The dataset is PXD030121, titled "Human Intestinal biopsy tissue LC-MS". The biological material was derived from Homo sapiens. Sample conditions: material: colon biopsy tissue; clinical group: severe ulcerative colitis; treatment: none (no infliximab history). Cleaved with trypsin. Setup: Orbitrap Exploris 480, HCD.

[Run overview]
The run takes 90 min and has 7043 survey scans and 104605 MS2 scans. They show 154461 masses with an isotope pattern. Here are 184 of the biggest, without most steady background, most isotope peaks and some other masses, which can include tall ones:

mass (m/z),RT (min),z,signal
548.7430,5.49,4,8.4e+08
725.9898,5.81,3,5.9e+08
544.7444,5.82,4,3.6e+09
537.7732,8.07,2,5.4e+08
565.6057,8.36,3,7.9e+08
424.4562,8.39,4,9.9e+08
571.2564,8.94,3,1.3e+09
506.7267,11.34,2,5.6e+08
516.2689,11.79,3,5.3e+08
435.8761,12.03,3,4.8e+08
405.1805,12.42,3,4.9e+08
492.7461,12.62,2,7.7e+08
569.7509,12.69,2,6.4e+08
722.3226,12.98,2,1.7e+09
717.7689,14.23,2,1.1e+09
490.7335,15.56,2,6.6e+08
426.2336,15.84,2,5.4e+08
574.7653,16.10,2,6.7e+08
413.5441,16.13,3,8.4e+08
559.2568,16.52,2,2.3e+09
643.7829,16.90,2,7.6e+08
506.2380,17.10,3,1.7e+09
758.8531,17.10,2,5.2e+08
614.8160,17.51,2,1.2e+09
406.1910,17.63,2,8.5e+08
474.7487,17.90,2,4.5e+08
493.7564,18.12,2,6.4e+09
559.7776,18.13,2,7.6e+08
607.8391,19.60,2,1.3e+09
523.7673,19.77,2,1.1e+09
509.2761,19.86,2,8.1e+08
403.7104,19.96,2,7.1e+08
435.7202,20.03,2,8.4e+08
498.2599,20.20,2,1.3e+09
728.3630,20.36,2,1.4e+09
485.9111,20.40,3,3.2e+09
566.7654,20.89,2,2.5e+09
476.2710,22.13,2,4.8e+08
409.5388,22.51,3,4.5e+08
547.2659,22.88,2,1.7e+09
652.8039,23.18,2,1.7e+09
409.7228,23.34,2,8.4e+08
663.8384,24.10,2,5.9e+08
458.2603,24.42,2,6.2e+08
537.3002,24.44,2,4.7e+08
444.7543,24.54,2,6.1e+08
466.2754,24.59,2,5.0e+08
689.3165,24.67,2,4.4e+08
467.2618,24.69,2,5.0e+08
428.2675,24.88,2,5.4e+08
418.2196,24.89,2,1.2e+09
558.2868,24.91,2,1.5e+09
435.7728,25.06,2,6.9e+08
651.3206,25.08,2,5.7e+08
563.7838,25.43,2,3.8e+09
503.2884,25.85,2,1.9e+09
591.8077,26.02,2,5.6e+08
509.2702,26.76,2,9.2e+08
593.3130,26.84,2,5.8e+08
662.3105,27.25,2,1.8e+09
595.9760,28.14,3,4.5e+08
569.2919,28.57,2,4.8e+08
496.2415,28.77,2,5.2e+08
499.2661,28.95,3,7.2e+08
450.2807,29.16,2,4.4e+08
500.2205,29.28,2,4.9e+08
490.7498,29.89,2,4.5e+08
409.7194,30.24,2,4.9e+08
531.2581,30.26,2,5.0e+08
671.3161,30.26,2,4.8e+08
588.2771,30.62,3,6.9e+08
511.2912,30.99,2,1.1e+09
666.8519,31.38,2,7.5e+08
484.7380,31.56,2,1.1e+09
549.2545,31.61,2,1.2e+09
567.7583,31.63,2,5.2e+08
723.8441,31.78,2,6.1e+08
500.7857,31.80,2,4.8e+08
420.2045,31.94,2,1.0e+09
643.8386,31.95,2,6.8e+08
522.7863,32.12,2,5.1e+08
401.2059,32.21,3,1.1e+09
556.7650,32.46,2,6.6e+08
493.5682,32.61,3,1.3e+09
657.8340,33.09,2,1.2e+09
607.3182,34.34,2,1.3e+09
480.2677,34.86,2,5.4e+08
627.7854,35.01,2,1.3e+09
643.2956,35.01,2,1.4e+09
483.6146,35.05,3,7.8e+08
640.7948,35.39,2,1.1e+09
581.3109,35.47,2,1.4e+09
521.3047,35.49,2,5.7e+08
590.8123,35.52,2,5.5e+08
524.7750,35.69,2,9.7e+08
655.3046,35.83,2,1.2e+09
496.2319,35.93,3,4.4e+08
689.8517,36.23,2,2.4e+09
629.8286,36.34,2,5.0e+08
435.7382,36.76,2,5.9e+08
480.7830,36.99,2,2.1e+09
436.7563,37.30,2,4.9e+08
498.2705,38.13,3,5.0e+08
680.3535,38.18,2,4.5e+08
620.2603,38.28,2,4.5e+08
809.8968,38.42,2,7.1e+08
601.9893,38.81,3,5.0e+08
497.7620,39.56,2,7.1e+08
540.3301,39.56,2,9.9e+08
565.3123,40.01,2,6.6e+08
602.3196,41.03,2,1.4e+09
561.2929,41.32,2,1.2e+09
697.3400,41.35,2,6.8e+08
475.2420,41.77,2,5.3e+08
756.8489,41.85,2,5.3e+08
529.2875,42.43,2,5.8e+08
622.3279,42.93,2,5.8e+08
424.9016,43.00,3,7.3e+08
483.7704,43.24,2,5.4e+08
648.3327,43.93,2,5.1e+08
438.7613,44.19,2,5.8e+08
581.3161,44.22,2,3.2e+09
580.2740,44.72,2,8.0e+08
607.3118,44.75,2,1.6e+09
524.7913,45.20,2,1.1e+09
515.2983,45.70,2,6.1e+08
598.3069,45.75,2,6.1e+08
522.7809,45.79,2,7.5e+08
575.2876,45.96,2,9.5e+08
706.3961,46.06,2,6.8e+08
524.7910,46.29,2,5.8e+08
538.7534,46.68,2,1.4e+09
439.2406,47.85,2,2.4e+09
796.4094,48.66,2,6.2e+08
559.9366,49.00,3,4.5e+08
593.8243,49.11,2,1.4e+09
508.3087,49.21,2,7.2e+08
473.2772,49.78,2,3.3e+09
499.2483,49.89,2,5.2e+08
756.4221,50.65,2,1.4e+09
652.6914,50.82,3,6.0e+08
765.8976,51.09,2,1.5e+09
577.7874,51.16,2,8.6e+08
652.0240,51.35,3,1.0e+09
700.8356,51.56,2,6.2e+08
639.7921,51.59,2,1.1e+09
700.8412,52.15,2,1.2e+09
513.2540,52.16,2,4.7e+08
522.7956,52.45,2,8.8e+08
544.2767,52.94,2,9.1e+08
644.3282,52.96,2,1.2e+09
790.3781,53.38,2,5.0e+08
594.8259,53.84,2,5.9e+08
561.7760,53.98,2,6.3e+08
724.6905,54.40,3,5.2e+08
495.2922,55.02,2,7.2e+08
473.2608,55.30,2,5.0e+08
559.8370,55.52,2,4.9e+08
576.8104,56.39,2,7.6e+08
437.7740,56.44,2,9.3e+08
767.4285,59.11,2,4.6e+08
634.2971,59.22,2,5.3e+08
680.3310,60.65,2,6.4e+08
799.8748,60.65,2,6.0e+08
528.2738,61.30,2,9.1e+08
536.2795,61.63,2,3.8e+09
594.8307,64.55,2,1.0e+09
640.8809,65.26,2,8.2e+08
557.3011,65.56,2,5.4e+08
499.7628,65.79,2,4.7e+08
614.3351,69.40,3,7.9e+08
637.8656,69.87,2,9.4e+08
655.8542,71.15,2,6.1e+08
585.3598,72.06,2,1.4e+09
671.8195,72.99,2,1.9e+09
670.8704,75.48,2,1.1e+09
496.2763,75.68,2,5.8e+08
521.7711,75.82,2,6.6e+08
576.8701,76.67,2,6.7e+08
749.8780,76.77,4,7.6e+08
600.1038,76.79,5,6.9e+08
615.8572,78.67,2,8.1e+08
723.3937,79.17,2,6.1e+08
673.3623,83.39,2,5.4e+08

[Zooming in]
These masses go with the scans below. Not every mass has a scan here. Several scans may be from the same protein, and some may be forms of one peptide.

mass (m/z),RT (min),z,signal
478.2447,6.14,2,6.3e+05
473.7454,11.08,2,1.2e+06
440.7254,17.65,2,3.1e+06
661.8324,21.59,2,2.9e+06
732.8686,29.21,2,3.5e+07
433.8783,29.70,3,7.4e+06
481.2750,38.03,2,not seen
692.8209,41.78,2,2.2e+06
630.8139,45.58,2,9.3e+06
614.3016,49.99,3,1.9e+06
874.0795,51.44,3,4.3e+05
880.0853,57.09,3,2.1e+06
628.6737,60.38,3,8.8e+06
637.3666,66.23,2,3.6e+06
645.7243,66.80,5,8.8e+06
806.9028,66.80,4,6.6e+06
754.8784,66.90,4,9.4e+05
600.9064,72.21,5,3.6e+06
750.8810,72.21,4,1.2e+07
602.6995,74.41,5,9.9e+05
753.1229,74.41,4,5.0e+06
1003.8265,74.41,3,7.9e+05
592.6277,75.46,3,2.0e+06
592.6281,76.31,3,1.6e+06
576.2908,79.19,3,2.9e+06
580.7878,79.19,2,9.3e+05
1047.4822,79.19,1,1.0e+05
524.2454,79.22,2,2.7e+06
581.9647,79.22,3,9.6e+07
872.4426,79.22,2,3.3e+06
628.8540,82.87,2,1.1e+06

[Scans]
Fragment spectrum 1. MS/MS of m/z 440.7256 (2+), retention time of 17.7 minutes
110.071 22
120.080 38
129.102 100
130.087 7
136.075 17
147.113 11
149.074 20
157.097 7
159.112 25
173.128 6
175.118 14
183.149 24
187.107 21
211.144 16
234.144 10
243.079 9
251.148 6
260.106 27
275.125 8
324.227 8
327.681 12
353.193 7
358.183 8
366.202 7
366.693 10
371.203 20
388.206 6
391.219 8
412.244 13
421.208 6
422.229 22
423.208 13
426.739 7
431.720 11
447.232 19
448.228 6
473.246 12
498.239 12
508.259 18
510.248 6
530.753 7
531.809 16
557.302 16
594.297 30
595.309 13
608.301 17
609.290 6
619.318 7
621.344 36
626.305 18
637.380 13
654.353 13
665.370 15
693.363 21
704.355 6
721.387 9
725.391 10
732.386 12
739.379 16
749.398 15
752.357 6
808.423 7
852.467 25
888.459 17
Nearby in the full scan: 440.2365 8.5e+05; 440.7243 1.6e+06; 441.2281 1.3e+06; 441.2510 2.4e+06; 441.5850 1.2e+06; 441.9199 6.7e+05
Explained peaks: 147.113: y1 | 234.144: y2 | 371.203: y3 | 508.259: y4 | 621.344: y5 | 749.398: y6 | 260.106: b2 | 510.248: b4 | 129.102: y1-18 | 130.087: y1-17 | 353.193: y3-18 | 366.202: y6-18^2 | 366.693: y6-17^2 | 243.079: b2-17 | 431.720: p-18^2 | 388.206: internal LHH | 110.071: immonium H
Ranking:
1) MQLHHSK [99%]
From: Superoxide dismutase [Mn], mitochondrial (SOD2, P04179)

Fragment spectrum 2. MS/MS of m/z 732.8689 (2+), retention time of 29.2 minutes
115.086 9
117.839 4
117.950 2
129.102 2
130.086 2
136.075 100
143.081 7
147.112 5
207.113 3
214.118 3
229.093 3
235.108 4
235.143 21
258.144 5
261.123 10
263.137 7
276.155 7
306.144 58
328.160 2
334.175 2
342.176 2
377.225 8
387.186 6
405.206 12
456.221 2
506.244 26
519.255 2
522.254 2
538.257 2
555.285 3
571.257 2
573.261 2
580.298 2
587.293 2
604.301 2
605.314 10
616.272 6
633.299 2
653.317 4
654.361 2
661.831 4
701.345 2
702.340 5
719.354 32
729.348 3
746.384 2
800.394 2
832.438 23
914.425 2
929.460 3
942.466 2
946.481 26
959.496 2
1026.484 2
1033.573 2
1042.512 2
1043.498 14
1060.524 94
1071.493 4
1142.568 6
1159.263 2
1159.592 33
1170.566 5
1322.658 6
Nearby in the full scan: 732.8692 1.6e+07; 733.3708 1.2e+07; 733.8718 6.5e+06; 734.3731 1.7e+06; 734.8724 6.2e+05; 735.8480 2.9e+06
Explained peaks: 147.112: y1 | 276.155: y2 | 506.244: y4 | 605.314: y5 | 719.354: y6 | 832.438: y7 | 946.481: y8 | 1159.592: y10 | 580.298: y10^2 | 1322.658: y11 | 661.831: y11^2 | 143.081: b2 | 306.144: b3 | 519.255: b5 | 633.299: b6 | 746.384: b7 | 959.496: b9 | 129.102: y1-18 | 130.086: y1-17 | 258.144: y2-18 | 387.186: y3-18 | 701.345: y6-18 | 929.460: y8-17 | 522.254: y9-17^2 | 1142.568: y10-17 | 653.317: y11-17^2 | 616.272: b6-17 | 729.348: b7-17 | 942.466: b9-17 | 115.086: a2 | 207.113: internal AY-28 | 214.118: internal VN | 229.093: internal NN | 235.108: internal AY | 235.143: internal YV-28 | 263.137: internal YV | 328.160: internal VNN | 334.175: internal AYV | 342.176: internal NNL | 456.221: internal NNLN | 136.075: immonium Y
Ranking:
1) AAYVNNLNVTEEK [99%]
From: Superoxide dismutase [Mn], mitochondrial (SOD2, P04179)

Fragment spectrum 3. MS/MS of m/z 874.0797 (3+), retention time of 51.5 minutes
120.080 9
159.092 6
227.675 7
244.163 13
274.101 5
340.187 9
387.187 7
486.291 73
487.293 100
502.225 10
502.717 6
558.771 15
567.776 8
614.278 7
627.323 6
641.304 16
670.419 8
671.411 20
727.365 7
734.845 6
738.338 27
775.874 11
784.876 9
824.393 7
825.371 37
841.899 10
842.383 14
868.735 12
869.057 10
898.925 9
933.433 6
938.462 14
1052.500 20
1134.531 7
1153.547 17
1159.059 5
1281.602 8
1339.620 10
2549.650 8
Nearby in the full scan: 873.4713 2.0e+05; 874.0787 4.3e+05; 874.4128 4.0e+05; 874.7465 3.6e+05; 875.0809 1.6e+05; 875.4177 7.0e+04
Explained peaks: 244.163: y2 | 738.338: y8 | 825.371: y9 | 938.462: y10 | 1052.500: y11 | 1153.547: y12 | 1339.620: y13 | 1134.531: b11 | 567.776: b11^2 | 1281.602: b12 | 641.304: b12^2 | 784.876: b14^2 | 841.899: b15^2 | 734.845: y14-18^2 | 502.225: b10-18^2 | 502.717: b10-17^2 | 558.771: b11-18^2 | 775.874: b14-18^2 | 933.433: b17-17^2 | 120.080: immonium F | 159.092: immonium W
Ranking:
1) FNGGGHINHSIFWTNLSPN(-17.03)GGGEPK [35%]
From: Superoxide dismutase [Mn], mitochondrial (SOD2, P04179), if the peptide is right

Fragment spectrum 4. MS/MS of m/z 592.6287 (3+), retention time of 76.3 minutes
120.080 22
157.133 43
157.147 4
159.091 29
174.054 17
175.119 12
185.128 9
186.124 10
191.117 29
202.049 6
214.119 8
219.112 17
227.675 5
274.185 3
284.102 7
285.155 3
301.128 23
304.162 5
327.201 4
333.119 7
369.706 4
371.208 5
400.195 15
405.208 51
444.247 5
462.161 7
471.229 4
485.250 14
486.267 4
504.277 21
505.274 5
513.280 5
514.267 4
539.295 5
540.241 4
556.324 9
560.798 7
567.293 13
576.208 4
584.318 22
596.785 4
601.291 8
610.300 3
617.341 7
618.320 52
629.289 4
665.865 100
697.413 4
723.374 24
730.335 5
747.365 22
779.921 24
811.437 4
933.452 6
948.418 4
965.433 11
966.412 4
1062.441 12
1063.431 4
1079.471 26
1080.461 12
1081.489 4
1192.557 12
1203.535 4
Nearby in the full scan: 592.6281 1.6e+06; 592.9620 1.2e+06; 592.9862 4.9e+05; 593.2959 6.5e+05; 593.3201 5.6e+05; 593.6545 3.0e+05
Explained peaks: 175.119: y1 | 304.162: y2 | 405.208: y3 | 504.277: y4 | 618.320: y5 | 747.365: y6 | 965.433: y7 | 1079.471: y8 | 540.241: y8^2 | 1192.557: y9 | 596.785: y9^2 | 185.128: b2 | 371.208: b3 | 485.250: b4 | 584.318: b5 | 811.437: b7 | 486.267: y4-18 | 601.291: y5-17 | 730.335: y6-17 | 1062.441: y8-17 | 567.293: b5-17 | 157.133: a2 | 556.324: a5 | 186.124: internal NV-28 | 214.119: internal NV | 301.128: internal WN | 327.201: internal NVI | 333.119: internal NW(+31.99) | 400.195: internal WNV | 462.161: internal NW(+31.99)E | 513.280: internal IWNV | 576.208: internal NW(+31.99)EN | 159.091: immonium W
Ranking:
1) AIWNVINW(+31.99)ENVTER [90%]
From: Superoxide dismutase [Mn], mitochondrial (SOD2, P04179)

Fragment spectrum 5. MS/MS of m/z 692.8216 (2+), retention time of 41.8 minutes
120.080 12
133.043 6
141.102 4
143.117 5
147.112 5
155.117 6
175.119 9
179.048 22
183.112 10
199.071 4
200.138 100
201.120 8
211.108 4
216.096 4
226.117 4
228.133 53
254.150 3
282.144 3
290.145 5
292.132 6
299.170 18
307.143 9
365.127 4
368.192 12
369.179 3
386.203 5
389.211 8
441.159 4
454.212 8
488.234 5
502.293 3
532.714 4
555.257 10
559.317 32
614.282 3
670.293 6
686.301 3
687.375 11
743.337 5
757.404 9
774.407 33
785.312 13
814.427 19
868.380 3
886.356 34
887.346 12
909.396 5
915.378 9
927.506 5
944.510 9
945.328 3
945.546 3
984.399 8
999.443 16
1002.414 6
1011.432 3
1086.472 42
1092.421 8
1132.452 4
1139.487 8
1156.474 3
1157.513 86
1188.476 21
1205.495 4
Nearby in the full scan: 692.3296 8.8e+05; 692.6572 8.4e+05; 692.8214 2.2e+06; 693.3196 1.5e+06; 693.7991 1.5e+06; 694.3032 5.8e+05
Explained peaks: 147.112: y1 | 307.143: y2 | 454.212: y3 | 555.257: y4 | 785.312: y6 | 886.356: y7 | 999.443: y8 | 1086.472: y9 | 1157.513: y10 | 228.133: b2 | 299.170: b3 | 386.203: b4 | 211.108: b2-17 | 282.144: b3-17 | 368.192: b4-18 | 369.179: b4-17 | 200.138: a2 | 120.080: immonium F | 133.043: immonium C(cam)
Ranking:
1) NIASITDDTFC(+57.02)K [99%]
From: Mimecan (OGN, P20774)

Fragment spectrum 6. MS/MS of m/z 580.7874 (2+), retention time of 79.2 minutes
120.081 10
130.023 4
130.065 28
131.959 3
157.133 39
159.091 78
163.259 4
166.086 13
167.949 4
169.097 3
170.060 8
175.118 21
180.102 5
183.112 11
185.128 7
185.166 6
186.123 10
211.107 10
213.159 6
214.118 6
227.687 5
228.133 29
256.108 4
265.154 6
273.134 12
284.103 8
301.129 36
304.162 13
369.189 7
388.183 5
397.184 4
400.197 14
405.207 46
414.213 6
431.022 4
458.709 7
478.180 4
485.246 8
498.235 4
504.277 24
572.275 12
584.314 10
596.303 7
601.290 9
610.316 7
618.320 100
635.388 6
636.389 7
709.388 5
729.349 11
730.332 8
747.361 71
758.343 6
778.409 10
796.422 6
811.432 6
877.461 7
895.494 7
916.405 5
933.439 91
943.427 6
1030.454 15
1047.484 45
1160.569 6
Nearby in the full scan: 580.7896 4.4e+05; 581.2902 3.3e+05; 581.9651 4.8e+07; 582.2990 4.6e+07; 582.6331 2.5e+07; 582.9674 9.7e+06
Compared with scan 4, this peptide measures about 615.30 Da lighter. The peaks in common include scan 4's y1, y2, y3, y4, y5 and y6.
Explained peaks: 175.118: y1 | 304.162: y2 | 405.207: y3 | 504.277: y4 | 618.320: y5 | 747.361: y6 | 933.439: y7 | 1047.484: y8 | 228.133: b2 | 414.213: b3 | 388.183: y3-17 | 601.290: y5-17 | 729.349: y6-18 | 730.332: y6-17 | 916.405: y7-17 | 458.709: y7-17^2 | 1030.454: y8-17 | 211.107: b2-17 | 397.184: b3-17 | 572.275: p-17^2 | 1160.569: p | 186.123: internal NV-28 | 214.118: internal NV | 273.134: internal NW-28 | 301.129: internal NW | 159.091: immonium W
Ranking:
1) INWENVTER [99%]
From: Superoxide dismutase [Mn], mitochondrial (SOD2, P04179)

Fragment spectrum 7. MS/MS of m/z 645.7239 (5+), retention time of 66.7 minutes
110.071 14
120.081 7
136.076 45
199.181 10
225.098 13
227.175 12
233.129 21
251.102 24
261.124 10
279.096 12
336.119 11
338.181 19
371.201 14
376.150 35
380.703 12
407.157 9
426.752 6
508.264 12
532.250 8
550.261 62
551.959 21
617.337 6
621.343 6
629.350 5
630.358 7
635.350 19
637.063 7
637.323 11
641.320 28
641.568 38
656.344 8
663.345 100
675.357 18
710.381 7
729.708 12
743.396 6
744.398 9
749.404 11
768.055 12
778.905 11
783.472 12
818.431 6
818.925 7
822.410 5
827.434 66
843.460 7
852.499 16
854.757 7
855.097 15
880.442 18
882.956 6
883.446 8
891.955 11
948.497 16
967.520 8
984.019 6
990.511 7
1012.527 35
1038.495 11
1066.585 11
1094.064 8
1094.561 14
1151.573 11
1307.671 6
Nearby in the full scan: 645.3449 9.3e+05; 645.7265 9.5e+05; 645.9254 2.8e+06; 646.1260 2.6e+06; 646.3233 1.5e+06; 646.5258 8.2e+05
Compared with scan 1, the neutral mass is about 2344.15 Da heavier. The peaks in common include that scan's y3, y4, y5 and y6.
Explained peaks: 371.201: y3 | 508.264: y4 | 621.343: y5 | 749.404: y6 | 880.442: y7 | 710.381: y12^2 | 778.905: y13^2 | 827.434: y14^2 | 551.959: y14^3 | 891.955: y15^2 | 948.497: y16^2 | 984.019: y17^2 | 656.344: y17^3 | 1012.527: y18^2 | 675.357: y18^3 | 1094.064: y19^2 | 729.708: y19^3 | 1151.573: y20^2 | 768.055: y20^3 | 822.410: y21^3 | 854.757: y22^3 | 225.098: b2 | 338.181: b3 | 550.261: b5 | 663.345: b6 | 380.703: b7^2 | 1038.495: b9 | 818.431: y14-18^2 | 818.925: y14-17^2 | 882.956: y15-18^2 | 883.446: y15-17^2 | 532.250: b5-18 | 635.350: a6 | 233.129: internal PY-28 | 251.102: internal YD-28 | 261.124: internal PY | 279.096: internal YD | 336.119: internal DYG | 376.150: internal PYD | 407.157: internal DYGA | 110.071: immonium H | 136.076: immonium Y | 855.097: y22^3+i | 1094.561: y19^2+i
Ranking:
1) HSLPDLPYDYGALEPHINAQIMQLHHSK [99%]
From: Superoxide dismutase [Mn], mitochondrial (SOD2, P04179)

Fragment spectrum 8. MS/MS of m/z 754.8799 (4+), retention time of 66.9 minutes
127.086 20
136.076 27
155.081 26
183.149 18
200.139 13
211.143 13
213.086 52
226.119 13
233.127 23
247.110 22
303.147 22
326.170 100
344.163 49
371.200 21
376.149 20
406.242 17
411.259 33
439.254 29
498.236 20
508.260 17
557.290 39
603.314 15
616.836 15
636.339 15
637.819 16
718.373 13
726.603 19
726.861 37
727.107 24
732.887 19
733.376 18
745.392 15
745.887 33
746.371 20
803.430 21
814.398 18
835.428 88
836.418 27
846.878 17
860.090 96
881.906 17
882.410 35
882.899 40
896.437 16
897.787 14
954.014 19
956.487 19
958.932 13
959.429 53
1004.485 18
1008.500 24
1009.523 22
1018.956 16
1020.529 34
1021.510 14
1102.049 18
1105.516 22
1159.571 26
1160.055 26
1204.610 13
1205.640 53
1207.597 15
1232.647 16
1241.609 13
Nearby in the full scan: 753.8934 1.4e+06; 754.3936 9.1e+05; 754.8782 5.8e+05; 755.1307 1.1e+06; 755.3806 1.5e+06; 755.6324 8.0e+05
Explained peaks: 371.200: y3 | 508.260: y4 | 896.437: y7 | 1009.523: y8 | 718.373: y12^2 | 835.428: y14^2 | 557.290: y14^3 | 956.487: y16^2 | 1020.529: y18^2 | 1102.049: y19^2 | 1159.571: y20^2 | 860.090: y22^3 | 897.787: y23^3 | 726.603: y25^4 | 211.143: b2 | 326.170: b3 | 439.254: b4 | 814.398: b7 | 1105.516: b10 | 1004.485: b18^2 | 803.430: y14-64^2 | 183.149: a2 | 411.259: a4 | 376.149: internal PYD | 136.076: immonium Y
Ranking:
1) LPDLPYDYGALEPHINAQIM(+15.99)QLHHSK [99%]
From: Superoxide dismutase [Mn], mitochondrial (SOD2, P04179)

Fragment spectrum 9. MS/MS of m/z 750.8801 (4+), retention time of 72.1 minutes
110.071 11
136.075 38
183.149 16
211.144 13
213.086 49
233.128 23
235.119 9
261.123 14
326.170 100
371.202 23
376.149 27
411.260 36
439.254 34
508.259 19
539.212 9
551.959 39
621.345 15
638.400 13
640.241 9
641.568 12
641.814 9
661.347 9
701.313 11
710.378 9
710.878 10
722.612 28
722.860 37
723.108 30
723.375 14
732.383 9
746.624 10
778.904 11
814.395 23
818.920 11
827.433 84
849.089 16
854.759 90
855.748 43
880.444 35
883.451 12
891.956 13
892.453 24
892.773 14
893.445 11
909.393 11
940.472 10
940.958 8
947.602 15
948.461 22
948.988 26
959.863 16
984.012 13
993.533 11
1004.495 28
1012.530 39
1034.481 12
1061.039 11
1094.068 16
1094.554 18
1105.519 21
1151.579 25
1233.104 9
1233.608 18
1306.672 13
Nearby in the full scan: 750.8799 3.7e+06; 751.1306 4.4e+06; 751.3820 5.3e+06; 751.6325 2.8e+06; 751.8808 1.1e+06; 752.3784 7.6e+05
Against scan 8, the neutral mass is about 16.00 Da lighter. The peaks in common include scan 8's b2, b3, b4, b7, b10, b18^2, y3 and y4. Moved by the same mass, divided by the ion's charge: that scan's y7 to 880.444, y8 to 993.533, y12^2 to 710.378, y14^2 to 827.433, y14^3 to 551.959.
Explained peaks: 371.202: y3 | 508.259: y4 | 621.345: y5 | 880.444: y7 | 993.533: y8 | 1306.672: y11 | 710.378: y12^2 | 778.904: y13^2 | 827.433: y14^2 | 551.959: y14^3 | 891.956: y15^2 | 984.012: y17^2 | 1012.530: y18^2 | 1094.068: y19^2 | 1151.579: y20^2 | 1233.104: y21^2 | 854.759: y22^3 | 892.453: y23^3 | 722.612: y25^4 | 211.144: b2 | 326.170: b3 | 439.254: b4 | 814.395: b7 | 1034.481: b9 | 1105.519: b10 | 940.472: b17^2 | 1004.495: b18^2 | 1061.039: b19^2 | 732.383: y6-17 | 818.920: y14-17^2 | 883.451: y15-17^2 | 183.149: a2 | 411.260: a4 | 746.624: p-17^4 | 213.086: internal PD | 233.128: internal PY-28 | 235.119: internal PH | 261.123: internal PY | 376.149: internal PYD | 539.212: internal PYDY | 701.313: internal PDLPYD | 110.071: immonium H | 136.075: immonium Y | 710.878: y12^2+i | 722.860: y25^4+i | 723.108: y25^4+2i | 1233.608: y21^2+i
Ranking:
1) LPDLPYDYGALEPHINAQIMQLHHSK [99%]
From: Superoxide dismutase [Mn], mitochondrial (SOD2, P04179)

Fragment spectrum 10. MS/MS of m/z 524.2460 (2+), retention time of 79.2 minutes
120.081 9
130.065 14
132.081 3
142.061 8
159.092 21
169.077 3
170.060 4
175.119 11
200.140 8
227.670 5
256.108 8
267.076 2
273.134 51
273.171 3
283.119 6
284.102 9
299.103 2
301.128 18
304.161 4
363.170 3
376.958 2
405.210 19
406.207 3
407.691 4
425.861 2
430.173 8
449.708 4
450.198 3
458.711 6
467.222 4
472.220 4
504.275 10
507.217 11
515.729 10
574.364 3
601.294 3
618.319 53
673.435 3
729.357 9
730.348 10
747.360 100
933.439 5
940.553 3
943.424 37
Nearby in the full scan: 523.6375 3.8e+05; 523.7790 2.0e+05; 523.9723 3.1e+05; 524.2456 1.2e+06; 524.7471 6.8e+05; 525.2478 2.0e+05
Against scan 6, the neutral mass is about 113.08 Da lighter. Shared peaks include scan 6's y1, y2, y3, y4, y5, y6 and y7. Moved by the same mass: scan 6's b3 to 301.128 (b2 here).
Explained peaks: 175.119: y1 | 304.161: y2 | 405.210: y3 | 504.275: y4 | 618.319: y5 | 747.360: y6 | 933.439: y7 | 467.222: y7^2 | 301.128: b2 | 430.173: b3 | 601.294: y5-17 | 729.357: y6-18 | 458.711: y7-17^2 | 283.119: b2-18 | 284.102: b2-17 | 273.134: a2 | 515.729: p-17^2 | 159.092: immonium W
Ranking:
1) NWENVTER [99%]
From: Superoxide dismutase [Mn], mitochondrial (SOD2, P04179)

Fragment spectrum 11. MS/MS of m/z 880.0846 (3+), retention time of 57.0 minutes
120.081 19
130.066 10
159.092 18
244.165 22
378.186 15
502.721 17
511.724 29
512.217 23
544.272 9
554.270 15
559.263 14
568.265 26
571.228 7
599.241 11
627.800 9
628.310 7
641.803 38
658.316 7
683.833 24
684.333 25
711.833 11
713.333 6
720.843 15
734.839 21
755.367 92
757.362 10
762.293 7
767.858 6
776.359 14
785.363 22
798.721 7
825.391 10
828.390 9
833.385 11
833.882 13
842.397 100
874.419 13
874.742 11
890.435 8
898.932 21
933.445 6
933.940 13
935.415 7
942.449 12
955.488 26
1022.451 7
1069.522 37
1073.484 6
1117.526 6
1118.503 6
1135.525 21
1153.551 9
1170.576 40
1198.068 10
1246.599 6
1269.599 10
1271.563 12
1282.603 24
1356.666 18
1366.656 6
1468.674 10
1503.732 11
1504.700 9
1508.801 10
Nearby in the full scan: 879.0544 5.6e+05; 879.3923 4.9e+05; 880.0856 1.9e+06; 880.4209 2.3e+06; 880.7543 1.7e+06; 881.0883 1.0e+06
Explained peaks: 244.165: y2 | 544.272: y6 | 658.316: y7 | 755.367: y8 | 378.186: y8^2 | 842.397: y9 | 955.488: y10 | 1069.522: y11 | 1170.576: y12 | 1356.666: y13 | 1503.732: y14 | 571.228: b6 | 935.415: b9 | 1022.451: b10 | 511.724: b10^2 | 1135.525: b11 | 568.265: b11^2 | 1282.603: b12 | 641.803: b12^2 | 1468.674: b13 | 734.839: b13^2 | 785.363: b14^2 | 898.932: b16^2 | 942.449: b17^2 | 1198.068: b23^2 | 1153.551: y12-17 | 502.721: b10-18^2 | 1117.526: b11-18 | 1118.503: b11-17 | 559.263: b11-18^2 | 776.359: b14-18^2 | 833.385: b15-18^2 | 833.882: b15-17^2 | 933.445: b17-18^2 | 933.940: b17-17^2 | 874.419: p-17^3 | 120.081: immonium F | 159.092: immonium W
Ranking:
1) FN(+0.98)GGGHINHSIFWTNLSPNGGGEPK [95%]
From: Superoxide dismutase [Mn], mitochondrial (SOD2, P04179)

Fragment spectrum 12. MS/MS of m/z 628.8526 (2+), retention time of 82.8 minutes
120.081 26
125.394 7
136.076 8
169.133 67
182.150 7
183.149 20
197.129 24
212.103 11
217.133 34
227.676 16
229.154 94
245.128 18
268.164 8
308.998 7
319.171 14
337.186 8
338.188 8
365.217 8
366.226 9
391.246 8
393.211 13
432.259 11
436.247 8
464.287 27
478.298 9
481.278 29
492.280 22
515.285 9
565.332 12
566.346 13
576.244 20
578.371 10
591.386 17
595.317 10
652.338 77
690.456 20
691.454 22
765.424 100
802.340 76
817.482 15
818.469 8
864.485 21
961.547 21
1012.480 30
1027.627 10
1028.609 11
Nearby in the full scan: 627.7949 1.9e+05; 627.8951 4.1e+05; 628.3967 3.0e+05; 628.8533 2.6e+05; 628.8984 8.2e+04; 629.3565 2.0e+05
Explained peaks: 319.171: y3 | 432.259: y4 | 595.317: y5 | 652.338: y6 | 765.424: y7 | 864.485: y8 | 961.547: y9 | 481.278: y9^2 | 393.211: b4 | 492.280: b5 | 245.128: y2-17 | 197.129: a2 | 268.164: a3 | 365.217: a4 | 464.287: a5 | 136.076: immonium Y
Ranking:
1) (-17.03)-QLAPVLGYLGSR [99%]
From: Superoxide dismutase [Mn], mitochondrial (SOD2, P04179)

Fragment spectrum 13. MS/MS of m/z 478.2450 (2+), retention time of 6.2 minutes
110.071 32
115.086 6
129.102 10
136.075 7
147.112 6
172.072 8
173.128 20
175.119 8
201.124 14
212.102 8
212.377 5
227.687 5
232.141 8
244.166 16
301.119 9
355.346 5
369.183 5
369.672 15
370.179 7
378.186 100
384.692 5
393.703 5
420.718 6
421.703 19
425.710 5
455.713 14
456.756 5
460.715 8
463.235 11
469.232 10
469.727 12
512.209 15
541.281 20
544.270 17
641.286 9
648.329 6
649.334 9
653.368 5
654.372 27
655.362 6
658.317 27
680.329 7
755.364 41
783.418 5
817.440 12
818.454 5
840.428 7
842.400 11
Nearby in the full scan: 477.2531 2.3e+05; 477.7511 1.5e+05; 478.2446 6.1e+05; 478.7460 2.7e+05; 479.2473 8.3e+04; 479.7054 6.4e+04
Compared with scan 11, this peptide measures about 1682.76 Da lighter. Recurring here: scan 11's y2, y6, y7, y8, y8^2 and y9.
Explained peaks: 147.112: y1 | 244.166: y2 | 544.270: y6 | 658.317: y7 | 755.364: y8 | 378.186: y8^2 | 842.400: y9 | 421.703: y9^2 | 201.124: b2 | 469.232: b5 | 129.102: y1-18 | 641.286: y7-17 | 369.183: y8-18^2 | 369.672: y8-17^2 | 173.128: a2 | 469.727: p-17^2 | 172.072: internal NG | 212.102: internal PN | 512.209: internal PNGGGE
Ranking:
1) LSPNGGGEPK [99%]
From: Superoxide dismutase [Mn], mitochondrial (SOD2, P04179)

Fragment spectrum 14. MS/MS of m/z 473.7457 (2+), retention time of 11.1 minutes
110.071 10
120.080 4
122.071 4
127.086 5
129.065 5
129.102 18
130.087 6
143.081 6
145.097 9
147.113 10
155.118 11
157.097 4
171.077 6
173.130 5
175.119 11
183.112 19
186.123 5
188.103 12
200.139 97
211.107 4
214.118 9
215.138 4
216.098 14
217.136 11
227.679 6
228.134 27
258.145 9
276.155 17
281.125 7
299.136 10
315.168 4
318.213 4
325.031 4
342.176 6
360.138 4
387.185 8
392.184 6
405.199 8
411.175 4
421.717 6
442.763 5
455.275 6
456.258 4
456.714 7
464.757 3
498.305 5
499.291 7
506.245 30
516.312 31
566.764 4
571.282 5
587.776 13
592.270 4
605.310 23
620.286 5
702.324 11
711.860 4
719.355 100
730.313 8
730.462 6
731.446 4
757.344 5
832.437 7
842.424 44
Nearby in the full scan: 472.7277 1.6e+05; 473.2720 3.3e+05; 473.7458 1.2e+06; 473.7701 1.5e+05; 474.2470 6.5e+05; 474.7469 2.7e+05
Compared with scan 2, the neutral mass is about 518.25 Da lighter. Recurring here: scan 2's y1, y2, y4, y5, y6 and y7. Moved by the same mass: that scan's b7 to 228.134 (b2 here).
Explained peaks: 147.113: y1 | 276.155: y2 | 405.199: y3 | 506.245: y4 | 605.310: y5 | 719.355: y6 | 832.437: y7 | 228.134: b2 | 342.176: b3 | 129.102: y1-18 | 130.087: y1-17 | 258.145: y2-18 | 387.185: y3-18 | 702.324: y6-17 | 211.107: b2-17 | 200.139: a2 | 186.123: internal NV-28 | 214.118: internal NV | 315.168: internal NVT | 360.138: internal TEE
Ranking:
1) NLNVTEEK [99%]
From: Superoxide dismutase [Mn], mitochondrial (SOD2, P04179)

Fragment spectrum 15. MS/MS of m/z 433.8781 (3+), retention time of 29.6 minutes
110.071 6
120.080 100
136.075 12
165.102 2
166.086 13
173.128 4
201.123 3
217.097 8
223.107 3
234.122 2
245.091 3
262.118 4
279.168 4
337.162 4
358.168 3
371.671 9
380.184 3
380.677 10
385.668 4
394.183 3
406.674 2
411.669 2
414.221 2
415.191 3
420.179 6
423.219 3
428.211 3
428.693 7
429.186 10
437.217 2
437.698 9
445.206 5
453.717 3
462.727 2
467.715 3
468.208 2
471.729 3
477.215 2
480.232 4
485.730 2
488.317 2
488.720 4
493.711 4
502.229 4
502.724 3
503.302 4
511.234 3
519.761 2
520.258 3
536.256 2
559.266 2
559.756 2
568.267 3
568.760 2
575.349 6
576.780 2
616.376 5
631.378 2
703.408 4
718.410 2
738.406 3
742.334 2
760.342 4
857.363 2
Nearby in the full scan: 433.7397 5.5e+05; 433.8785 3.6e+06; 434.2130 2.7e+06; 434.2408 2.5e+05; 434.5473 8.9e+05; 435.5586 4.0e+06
Explained peaks: 166.086: y1 | 279.168: y2 | 519.761: y10^2 | 576.780: y11^2 | 262.118: b2 | 467.715: b9^2 | 511.234: b10^2 | 568.267: y11-17^2 | 245.091: b2-17 | 502.229: b10-18^2 | 502.724: b10-17^2 | 559.266: b11-17^2 | 234.122: a2 | 428.211: p-17^3 | 173.128: internal SI-28 | 201.123: internal SI | 110.071: immonium H | 120.080: immonium F | 520.258: y10^2+i
Ranking:
1) FNGGGHINHSIF [65%]
From: Superoxide dismutase [Mn], mitochondrial (SOD2, P04179), if the peptide is right

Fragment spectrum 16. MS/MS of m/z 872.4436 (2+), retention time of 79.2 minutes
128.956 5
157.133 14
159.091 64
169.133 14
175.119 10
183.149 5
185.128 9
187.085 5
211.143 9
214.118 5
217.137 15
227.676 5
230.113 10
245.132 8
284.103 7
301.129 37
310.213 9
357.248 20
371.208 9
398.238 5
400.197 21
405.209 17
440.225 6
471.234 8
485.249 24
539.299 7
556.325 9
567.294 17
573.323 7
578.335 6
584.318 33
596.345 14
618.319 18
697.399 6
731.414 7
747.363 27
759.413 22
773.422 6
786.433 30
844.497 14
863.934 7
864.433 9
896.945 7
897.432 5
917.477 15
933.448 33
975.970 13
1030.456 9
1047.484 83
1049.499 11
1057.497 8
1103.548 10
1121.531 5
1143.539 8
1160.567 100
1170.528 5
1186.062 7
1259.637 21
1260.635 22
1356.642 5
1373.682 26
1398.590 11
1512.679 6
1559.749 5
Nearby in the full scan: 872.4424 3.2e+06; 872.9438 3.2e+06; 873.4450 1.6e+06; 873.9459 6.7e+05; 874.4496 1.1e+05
Relative to scan 4, this peptide measures about 31.99 Da lighter. The peaks in common include that scan's b2, b3, b4, b5, y1, y3, y5 and y6. Moved by the same mass: scan 4's y7 to 933.448, y8 to 1047.484, y9 to 1160.567.
Explained peaks: 175.119: y1 | 405.209: y3 | 618.319: y5 | 747.363: y6 | 933.448: y7 | 1047.484: y8 | 1160.567: y9 | 1259.637: y10 | 1373.682: y11 | 1559.749: y12 | 185.128: b2 | 371.208: b3 | 485.249: b4 | 584.318: b5 | 697.399: b6 | 1030.456: y8-17 | 1143.539: y9-17 | 1356.642: y11-17 | 567.294: b5-17 | 157.133: a2 | 556.325: a5 | 863.934: p-17^2 | 214.118: internal NV | 301.129: internal WN | 400.197: internal WNV | 159.091: immonium W | 864.433: p-17^2+i | 1260.635: y10+i
Ranking:
1) AIWNVINWENVTER [99%]
From: Superoxide dismutase [Mn], mitochondrial (SOD2, P04179)

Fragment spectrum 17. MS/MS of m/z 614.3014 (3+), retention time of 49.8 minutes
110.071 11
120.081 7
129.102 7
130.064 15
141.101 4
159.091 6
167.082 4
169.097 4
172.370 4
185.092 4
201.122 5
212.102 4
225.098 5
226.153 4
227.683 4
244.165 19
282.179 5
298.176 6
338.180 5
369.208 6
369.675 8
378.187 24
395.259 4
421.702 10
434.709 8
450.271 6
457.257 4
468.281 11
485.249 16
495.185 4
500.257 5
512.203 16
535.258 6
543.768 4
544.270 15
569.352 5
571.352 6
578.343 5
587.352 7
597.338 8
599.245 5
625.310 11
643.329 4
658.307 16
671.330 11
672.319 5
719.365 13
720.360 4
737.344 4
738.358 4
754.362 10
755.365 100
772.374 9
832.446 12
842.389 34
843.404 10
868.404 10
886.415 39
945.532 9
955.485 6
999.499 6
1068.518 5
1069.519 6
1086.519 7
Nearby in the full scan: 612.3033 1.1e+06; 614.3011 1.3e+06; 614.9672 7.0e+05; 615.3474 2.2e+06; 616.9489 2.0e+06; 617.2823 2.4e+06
Relative to scan 13, this peptide measures about 885.41 Da heavier. Recurring here: that scan's y2, y6, y7, y8, y8^2, y9 and y9^2. Moved by the same mass: that scan's b2 to 1086.519 (b9 here).
Explained peaks: 244.165: y2 | 544.270: y6 | 658.307: y7 | 755.365: y8 | 378.187: y8^2 | 842.389: y9 | 421.702: y9^2 | 955.485: y10 | 1069.519: y11 | 535.258: y11^2 | 225.098: b2 | 338.180: b3 | 485.249: b4 | 671.330: b5 | 772.374: b6 | 886.415: b7 | 999.499: b8 | 500.257: b8^2 | 1086.519: b9 | 543.768: b9^2 | 129.102: y1-18 | 226.153: y2-18 | 737.344: y8-18 | 369.675: y8-17^2 | 843.404: y16-18^2 | 754.362: b6-18 | 868.404: b7-18 | 434.709: b7-18^2 | 1068.518: b9-18 | 457.257: a4 | 643.329: a5 | 167.082: internal SP-18 | 185.092: internal SP | 201.122: internal SI | 212.102: internal PN | 298.176: internal LSP | 110.071: immonium H | 120.081: immonium F | 159.091: immonium W
Ranking:
1) HSIFWTNLSPNGGGEPK [99%]
From: Superoxide dismutase [Mn], mitochondrial (SOD2, P04179)

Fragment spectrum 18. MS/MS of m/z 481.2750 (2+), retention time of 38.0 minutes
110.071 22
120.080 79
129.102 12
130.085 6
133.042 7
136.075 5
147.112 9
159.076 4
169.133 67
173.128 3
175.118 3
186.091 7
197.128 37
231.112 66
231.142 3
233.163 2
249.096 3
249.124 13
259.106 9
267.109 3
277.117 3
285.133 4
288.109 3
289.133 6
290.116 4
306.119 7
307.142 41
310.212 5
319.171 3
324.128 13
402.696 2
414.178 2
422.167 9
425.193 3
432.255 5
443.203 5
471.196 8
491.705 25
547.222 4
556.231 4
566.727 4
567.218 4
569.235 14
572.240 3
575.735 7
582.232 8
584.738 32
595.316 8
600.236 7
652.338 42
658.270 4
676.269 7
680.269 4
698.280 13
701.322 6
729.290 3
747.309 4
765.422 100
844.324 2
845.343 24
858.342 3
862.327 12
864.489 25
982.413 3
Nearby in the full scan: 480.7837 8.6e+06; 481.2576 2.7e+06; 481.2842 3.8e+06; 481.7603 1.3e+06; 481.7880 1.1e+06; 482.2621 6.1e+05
Against scan 12, this peptide measures about 295.16 Da lighter. The peaks in common include scan 12's y3, y4, y5, y6, y7 and y8. Shifted by that mass: that scan's b5 to 197.128 (b2 here).
Explained peaks: 175.118: y1 | 319.171: y3 | 432.255: y4 | 595.316: y5 | 652.338: y6 | 765.422: y7 | 864.489: y8 | 197.128: b2 | 310.212: b3 | 169.133: a2 | 136.075: immonium Y
Ranking:
1) PVLGYLGSR [99%]
From: Superoxide dismutase [Mn], mitochondrial (SOD2, P04179)

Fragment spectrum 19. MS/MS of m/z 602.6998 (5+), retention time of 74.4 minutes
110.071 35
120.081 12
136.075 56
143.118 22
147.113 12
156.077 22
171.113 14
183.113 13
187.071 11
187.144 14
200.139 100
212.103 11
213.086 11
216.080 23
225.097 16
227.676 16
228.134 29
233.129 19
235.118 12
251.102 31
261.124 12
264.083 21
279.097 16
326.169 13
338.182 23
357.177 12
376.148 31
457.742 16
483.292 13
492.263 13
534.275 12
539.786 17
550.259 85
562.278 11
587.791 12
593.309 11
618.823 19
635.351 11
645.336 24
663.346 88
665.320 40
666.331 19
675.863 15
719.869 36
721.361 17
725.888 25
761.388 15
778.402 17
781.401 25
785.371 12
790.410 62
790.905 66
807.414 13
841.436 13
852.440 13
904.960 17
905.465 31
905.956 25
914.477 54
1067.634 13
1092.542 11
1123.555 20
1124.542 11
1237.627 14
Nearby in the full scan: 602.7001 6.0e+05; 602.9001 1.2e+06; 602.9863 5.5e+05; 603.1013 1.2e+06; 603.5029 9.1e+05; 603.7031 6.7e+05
Relative to scan 7, the neutral mass is about 215.12 Da lighter. Recurring here: that scan's b2, b3, b5 and b6. Shifted by that mass, divided by the ion's charge: that scan's y3 to 156.077 (y1 here), y6 to 534.275 (y4 here), y7 to 665.320 (y5 here), y14^2 to 719.869 (y12^2 here), y18^2 to 904.960 (y16^2 here).
Explained peaks: 156.077: y1 | 534.275: y4 | 665.320: y5 | 778.402: y6 | 719.869: y12^2 | 904.960: y16^2 | 225.097: b2 | 338.182: b3 | 550.259: b5 | 663.346: b6 | 645.336: b6-18 | 635.351: a6 | 326.169: internal LPD | 376.148: internal PYD | 110.071: immonium H | 136.075: immonium Y | 905.465: y16^2+i
Ranking:
1) HSLPDLPYDYGALEPHINAQIMQLHH [90%]
From: Superoxide dismutase [Mn], mitochondrial (SOD2, P04179)

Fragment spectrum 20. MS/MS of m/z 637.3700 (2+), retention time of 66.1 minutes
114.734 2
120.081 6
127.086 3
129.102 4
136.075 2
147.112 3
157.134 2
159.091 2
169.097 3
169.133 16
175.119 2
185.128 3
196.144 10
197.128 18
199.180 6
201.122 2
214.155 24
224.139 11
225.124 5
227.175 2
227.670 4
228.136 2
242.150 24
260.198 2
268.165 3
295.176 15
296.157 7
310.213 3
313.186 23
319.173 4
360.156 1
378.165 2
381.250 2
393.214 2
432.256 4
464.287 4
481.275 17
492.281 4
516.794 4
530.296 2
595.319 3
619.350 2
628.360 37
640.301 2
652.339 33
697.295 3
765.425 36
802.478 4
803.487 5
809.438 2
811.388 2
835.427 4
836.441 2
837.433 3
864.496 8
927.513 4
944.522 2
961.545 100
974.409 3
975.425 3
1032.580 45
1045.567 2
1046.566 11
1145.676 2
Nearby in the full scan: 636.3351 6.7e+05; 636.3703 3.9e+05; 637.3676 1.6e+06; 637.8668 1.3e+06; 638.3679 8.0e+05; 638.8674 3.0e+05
Relative to scan 12, this peptide measures about 17.03 Da heavier. Shared peaks include scan 12's y3, y4, y5, y6, y7, y8, y9 and y9^2.
Explained peaks: 175.119: y1 | 319.173: y3 | 432.256: y4 | 595.319: y5 | 652.339: y6 | 765.425: y7 | 864.496: y8 | 961.545: y9 | 481.275: y9^2 | 1032.580: y10 | 516.794: y10^2 | 1145.676: y11 | 242.150: b2 | 313.186: b3 | 944.522: y9-17 | 224.139: b2-18 | 225.124: b2-17 | 295.176: b3-18 | 296.157: b3-17 | 393.214: b4-17 | 492.281: b5-17 | 214.155: a2 | 628.360: p-18^2 | 157.134: internal LA-28 | 169.097: internal AP | 169.133: internal PV-28 | 185.128: internal LA | 197.128: internal PV | 268.165: internal APV | 310.213: internal PVL | 381.250: internal LAPV | 530.296: internal PVLGY | 136.075: immonium Y
Ranking:
1) QLAPVLGYLGSR [90%]
From: Superoxide dismutase [Mn], mitochondrial (SOD2, P04179)

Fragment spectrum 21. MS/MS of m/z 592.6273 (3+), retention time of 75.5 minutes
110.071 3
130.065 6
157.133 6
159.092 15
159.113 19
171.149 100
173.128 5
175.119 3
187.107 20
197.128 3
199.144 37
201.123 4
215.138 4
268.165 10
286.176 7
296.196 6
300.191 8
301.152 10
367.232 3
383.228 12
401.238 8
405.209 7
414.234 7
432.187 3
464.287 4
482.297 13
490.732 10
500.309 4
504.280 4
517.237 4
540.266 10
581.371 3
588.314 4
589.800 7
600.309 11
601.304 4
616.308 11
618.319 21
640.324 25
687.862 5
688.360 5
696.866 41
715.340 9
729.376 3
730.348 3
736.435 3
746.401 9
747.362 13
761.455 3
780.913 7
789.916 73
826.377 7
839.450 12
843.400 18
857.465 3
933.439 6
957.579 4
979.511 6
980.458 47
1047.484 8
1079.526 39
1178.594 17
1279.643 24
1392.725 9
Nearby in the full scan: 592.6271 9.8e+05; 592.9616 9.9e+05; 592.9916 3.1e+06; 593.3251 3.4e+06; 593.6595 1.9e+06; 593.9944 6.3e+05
The same precursor as scan 4. A modification may sit on another residue here, which would move the fragments between the two sites. The peaks in common include that scan's y1, y3, y4, y5 and y6.
Explained peaks: 175.119: y1 | 405.209: y3 | 504.280: y4 | 618.319: y5 | 747.362: y6 | 933.439: y7 | 1047.484: y8 | 517.237: b4 | 616.308: b5 | 600.309: y5-18 | 301.152: y5-17^2 | 157.133: a2 | 588.314: a5 | 159.092: immonium W
Ranking:
1) AIW(+31.99)NVINWENVTER [70%]
From: Superoxide dismutase [Mn], mitochondrial (SOD2, P04179), if the peptide is right

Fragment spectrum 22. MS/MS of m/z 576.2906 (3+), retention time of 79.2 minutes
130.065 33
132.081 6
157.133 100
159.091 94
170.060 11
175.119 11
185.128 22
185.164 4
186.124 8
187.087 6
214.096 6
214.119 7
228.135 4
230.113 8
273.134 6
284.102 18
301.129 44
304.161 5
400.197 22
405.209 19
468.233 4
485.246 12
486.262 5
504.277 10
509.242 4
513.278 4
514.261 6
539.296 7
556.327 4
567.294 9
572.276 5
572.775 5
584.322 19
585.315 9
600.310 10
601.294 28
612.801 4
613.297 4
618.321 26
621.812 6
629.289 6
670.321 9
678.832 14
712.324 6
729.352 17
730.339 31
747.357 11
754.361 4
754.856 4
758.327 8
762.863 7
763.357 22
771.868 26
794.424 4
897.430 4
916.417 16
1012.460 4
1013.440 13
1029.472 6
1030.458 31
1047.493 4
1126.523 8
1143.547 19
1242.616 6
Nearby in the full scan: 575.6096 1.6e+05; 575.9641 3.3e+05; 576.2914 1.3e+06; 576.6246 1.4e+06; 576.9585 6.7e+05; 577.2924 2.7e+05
Explained peaks: none
Ranking: unassigned

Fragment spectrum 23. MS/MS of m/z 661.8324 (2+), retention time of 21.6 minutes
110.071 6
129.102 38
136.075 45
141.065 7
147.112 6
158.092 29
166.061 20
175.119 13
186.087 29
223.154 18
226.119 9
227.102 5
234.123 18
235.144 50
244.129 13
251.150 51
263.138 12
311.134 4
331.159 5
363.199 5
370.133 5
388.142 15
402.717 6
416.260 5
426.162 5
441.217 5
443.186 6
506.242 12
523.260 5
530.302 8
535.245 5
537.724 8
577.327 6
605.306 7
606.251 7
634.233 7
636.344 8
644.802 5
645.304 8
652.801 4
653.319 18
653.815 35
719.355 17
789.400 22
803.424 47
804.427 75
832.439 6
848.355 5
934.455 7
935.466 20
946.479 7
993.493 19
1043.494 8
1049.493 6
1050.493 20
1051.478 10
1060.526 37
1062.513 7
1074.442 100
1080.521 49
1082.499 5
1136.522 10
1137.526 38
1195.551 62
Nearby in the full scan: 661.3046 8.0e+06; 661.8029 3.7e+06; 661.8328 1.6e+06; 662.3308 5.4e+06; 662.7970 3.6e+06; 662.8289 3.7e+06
Compared with scan 2, this peptide measures about 142.07 Da lighter. Recurring here: scan 2's y1, y4, y5, y6, y7 and y8.
Explained peaks: 147.112: y1 | 506.242: y4 | 605.306: y5 | 719.355: y6 | 832.439: y7 | 946.479: y8 | 1060.526: y9 | 263.138: b2 | 129.102: y1-18 | 1043.494: y9-17 | 235.144: a2 | 653.319: p-17^2 | 136.075: immonium Y
Ranking:
1) YVNNLNVTEEK [98%]
From: Superoxide dismutase [Mn], mitochondrial (SOD2, P04179)

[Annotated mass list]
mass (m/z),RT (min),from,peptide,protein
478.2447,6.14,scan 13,LSPNGGGEPK,SOD2
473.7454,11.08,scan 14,NLNVTEEK,SOD2
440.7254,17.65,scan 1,MQLHHSK,SOD2
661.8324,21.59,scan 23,YVNNLNVTEEK,SOD2
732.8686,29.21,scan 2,AAYVNNLNVTEEK,SOD2
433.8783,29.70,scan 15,FNGGGHINHSIF (uncertain),"SOD2, if the peptide is right"
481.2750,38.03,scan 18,PVLGYLGSR,SOD2
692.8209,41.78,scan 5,NIASITDDTFC(+57.02)K,OGN
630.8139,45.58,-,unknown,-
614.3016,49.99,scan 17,HSIFWTNLSPNGGGEPK,SOD2
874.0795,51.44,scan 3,FNGGGHINHSIFWTNLSPN(-17.03)GGGEPK (only a guess),"SOD2, if the peptide is right"
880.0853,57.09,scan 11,FN(+0.98)GGGHINHSIFWTNLSPNGGGEPK,SOD2
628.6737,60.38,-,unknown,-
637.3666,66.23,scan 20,QLAPVLGYLGSR,SOD2
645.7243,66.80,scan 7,HSLPDLPYDYGALEPHINAQIMQLHHSK,SOD2
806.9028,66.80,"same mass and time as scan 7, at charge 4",HSLPDLPYDYGALEPHINAQIMQLHHSK,SOD2
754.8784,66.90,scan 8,LPDLPYDYGALEPHINAQIM(+15.99)QLHHSK,SOD2
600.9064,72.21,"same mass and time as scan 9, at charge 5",LPDLPYDYGALEPHINAQIMQLHHSK,SOD2
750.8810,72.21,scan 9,LPDLPYDYGALEPHINAQIMQLHHSK,SOD2
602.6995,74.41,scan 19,HSLPDLPYDYGALEPHINAQIMQLHH,SOD2
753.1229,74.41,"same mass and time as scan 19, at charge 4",HSLPDLPYDYGALEPHINAQIMQLHH,SOD2
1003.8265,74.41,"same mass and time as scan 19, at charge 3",HSLPDLPYDYGALEPHINAQIMQLHH,SOD2
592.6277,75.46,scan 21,AIW(+31.99)NVINWENVTER (uncertain),"SOD2, if the peptide is right"
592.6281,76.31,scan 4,AIWNVINW(+31.99)ENVTER,SOD2
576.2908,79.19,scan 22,unknown,-
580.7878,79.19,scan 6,INWENVTER,SOD2
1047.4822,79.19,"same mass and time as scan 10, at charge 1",NWENVTER,SOD2
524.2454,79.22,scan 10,NWENVTER,SOD2
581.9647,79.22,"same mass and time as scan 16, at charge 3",AIWNVINWENVTER,SOD2
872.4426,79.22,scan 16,AIWNVINWENVTER,SOD2
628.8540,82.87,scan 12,(-17.03)-QLAPVLGYLGSR,SOD2

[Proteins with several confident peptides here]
- Scans 1, 2, 4, 6, 7, 8, 9, 10, 11, 12, 13, 14, 16, 17, 18, 19, 20 and 23: 15 peptides of Superoxide dismutase [Mn], mitochondrial (SOD2, P04179). These scans cover residues 12-23, 26-53, 56-68, 90-114 and 203-216 of its 222 residues. Scans 3, 15 and 21 may belong here too.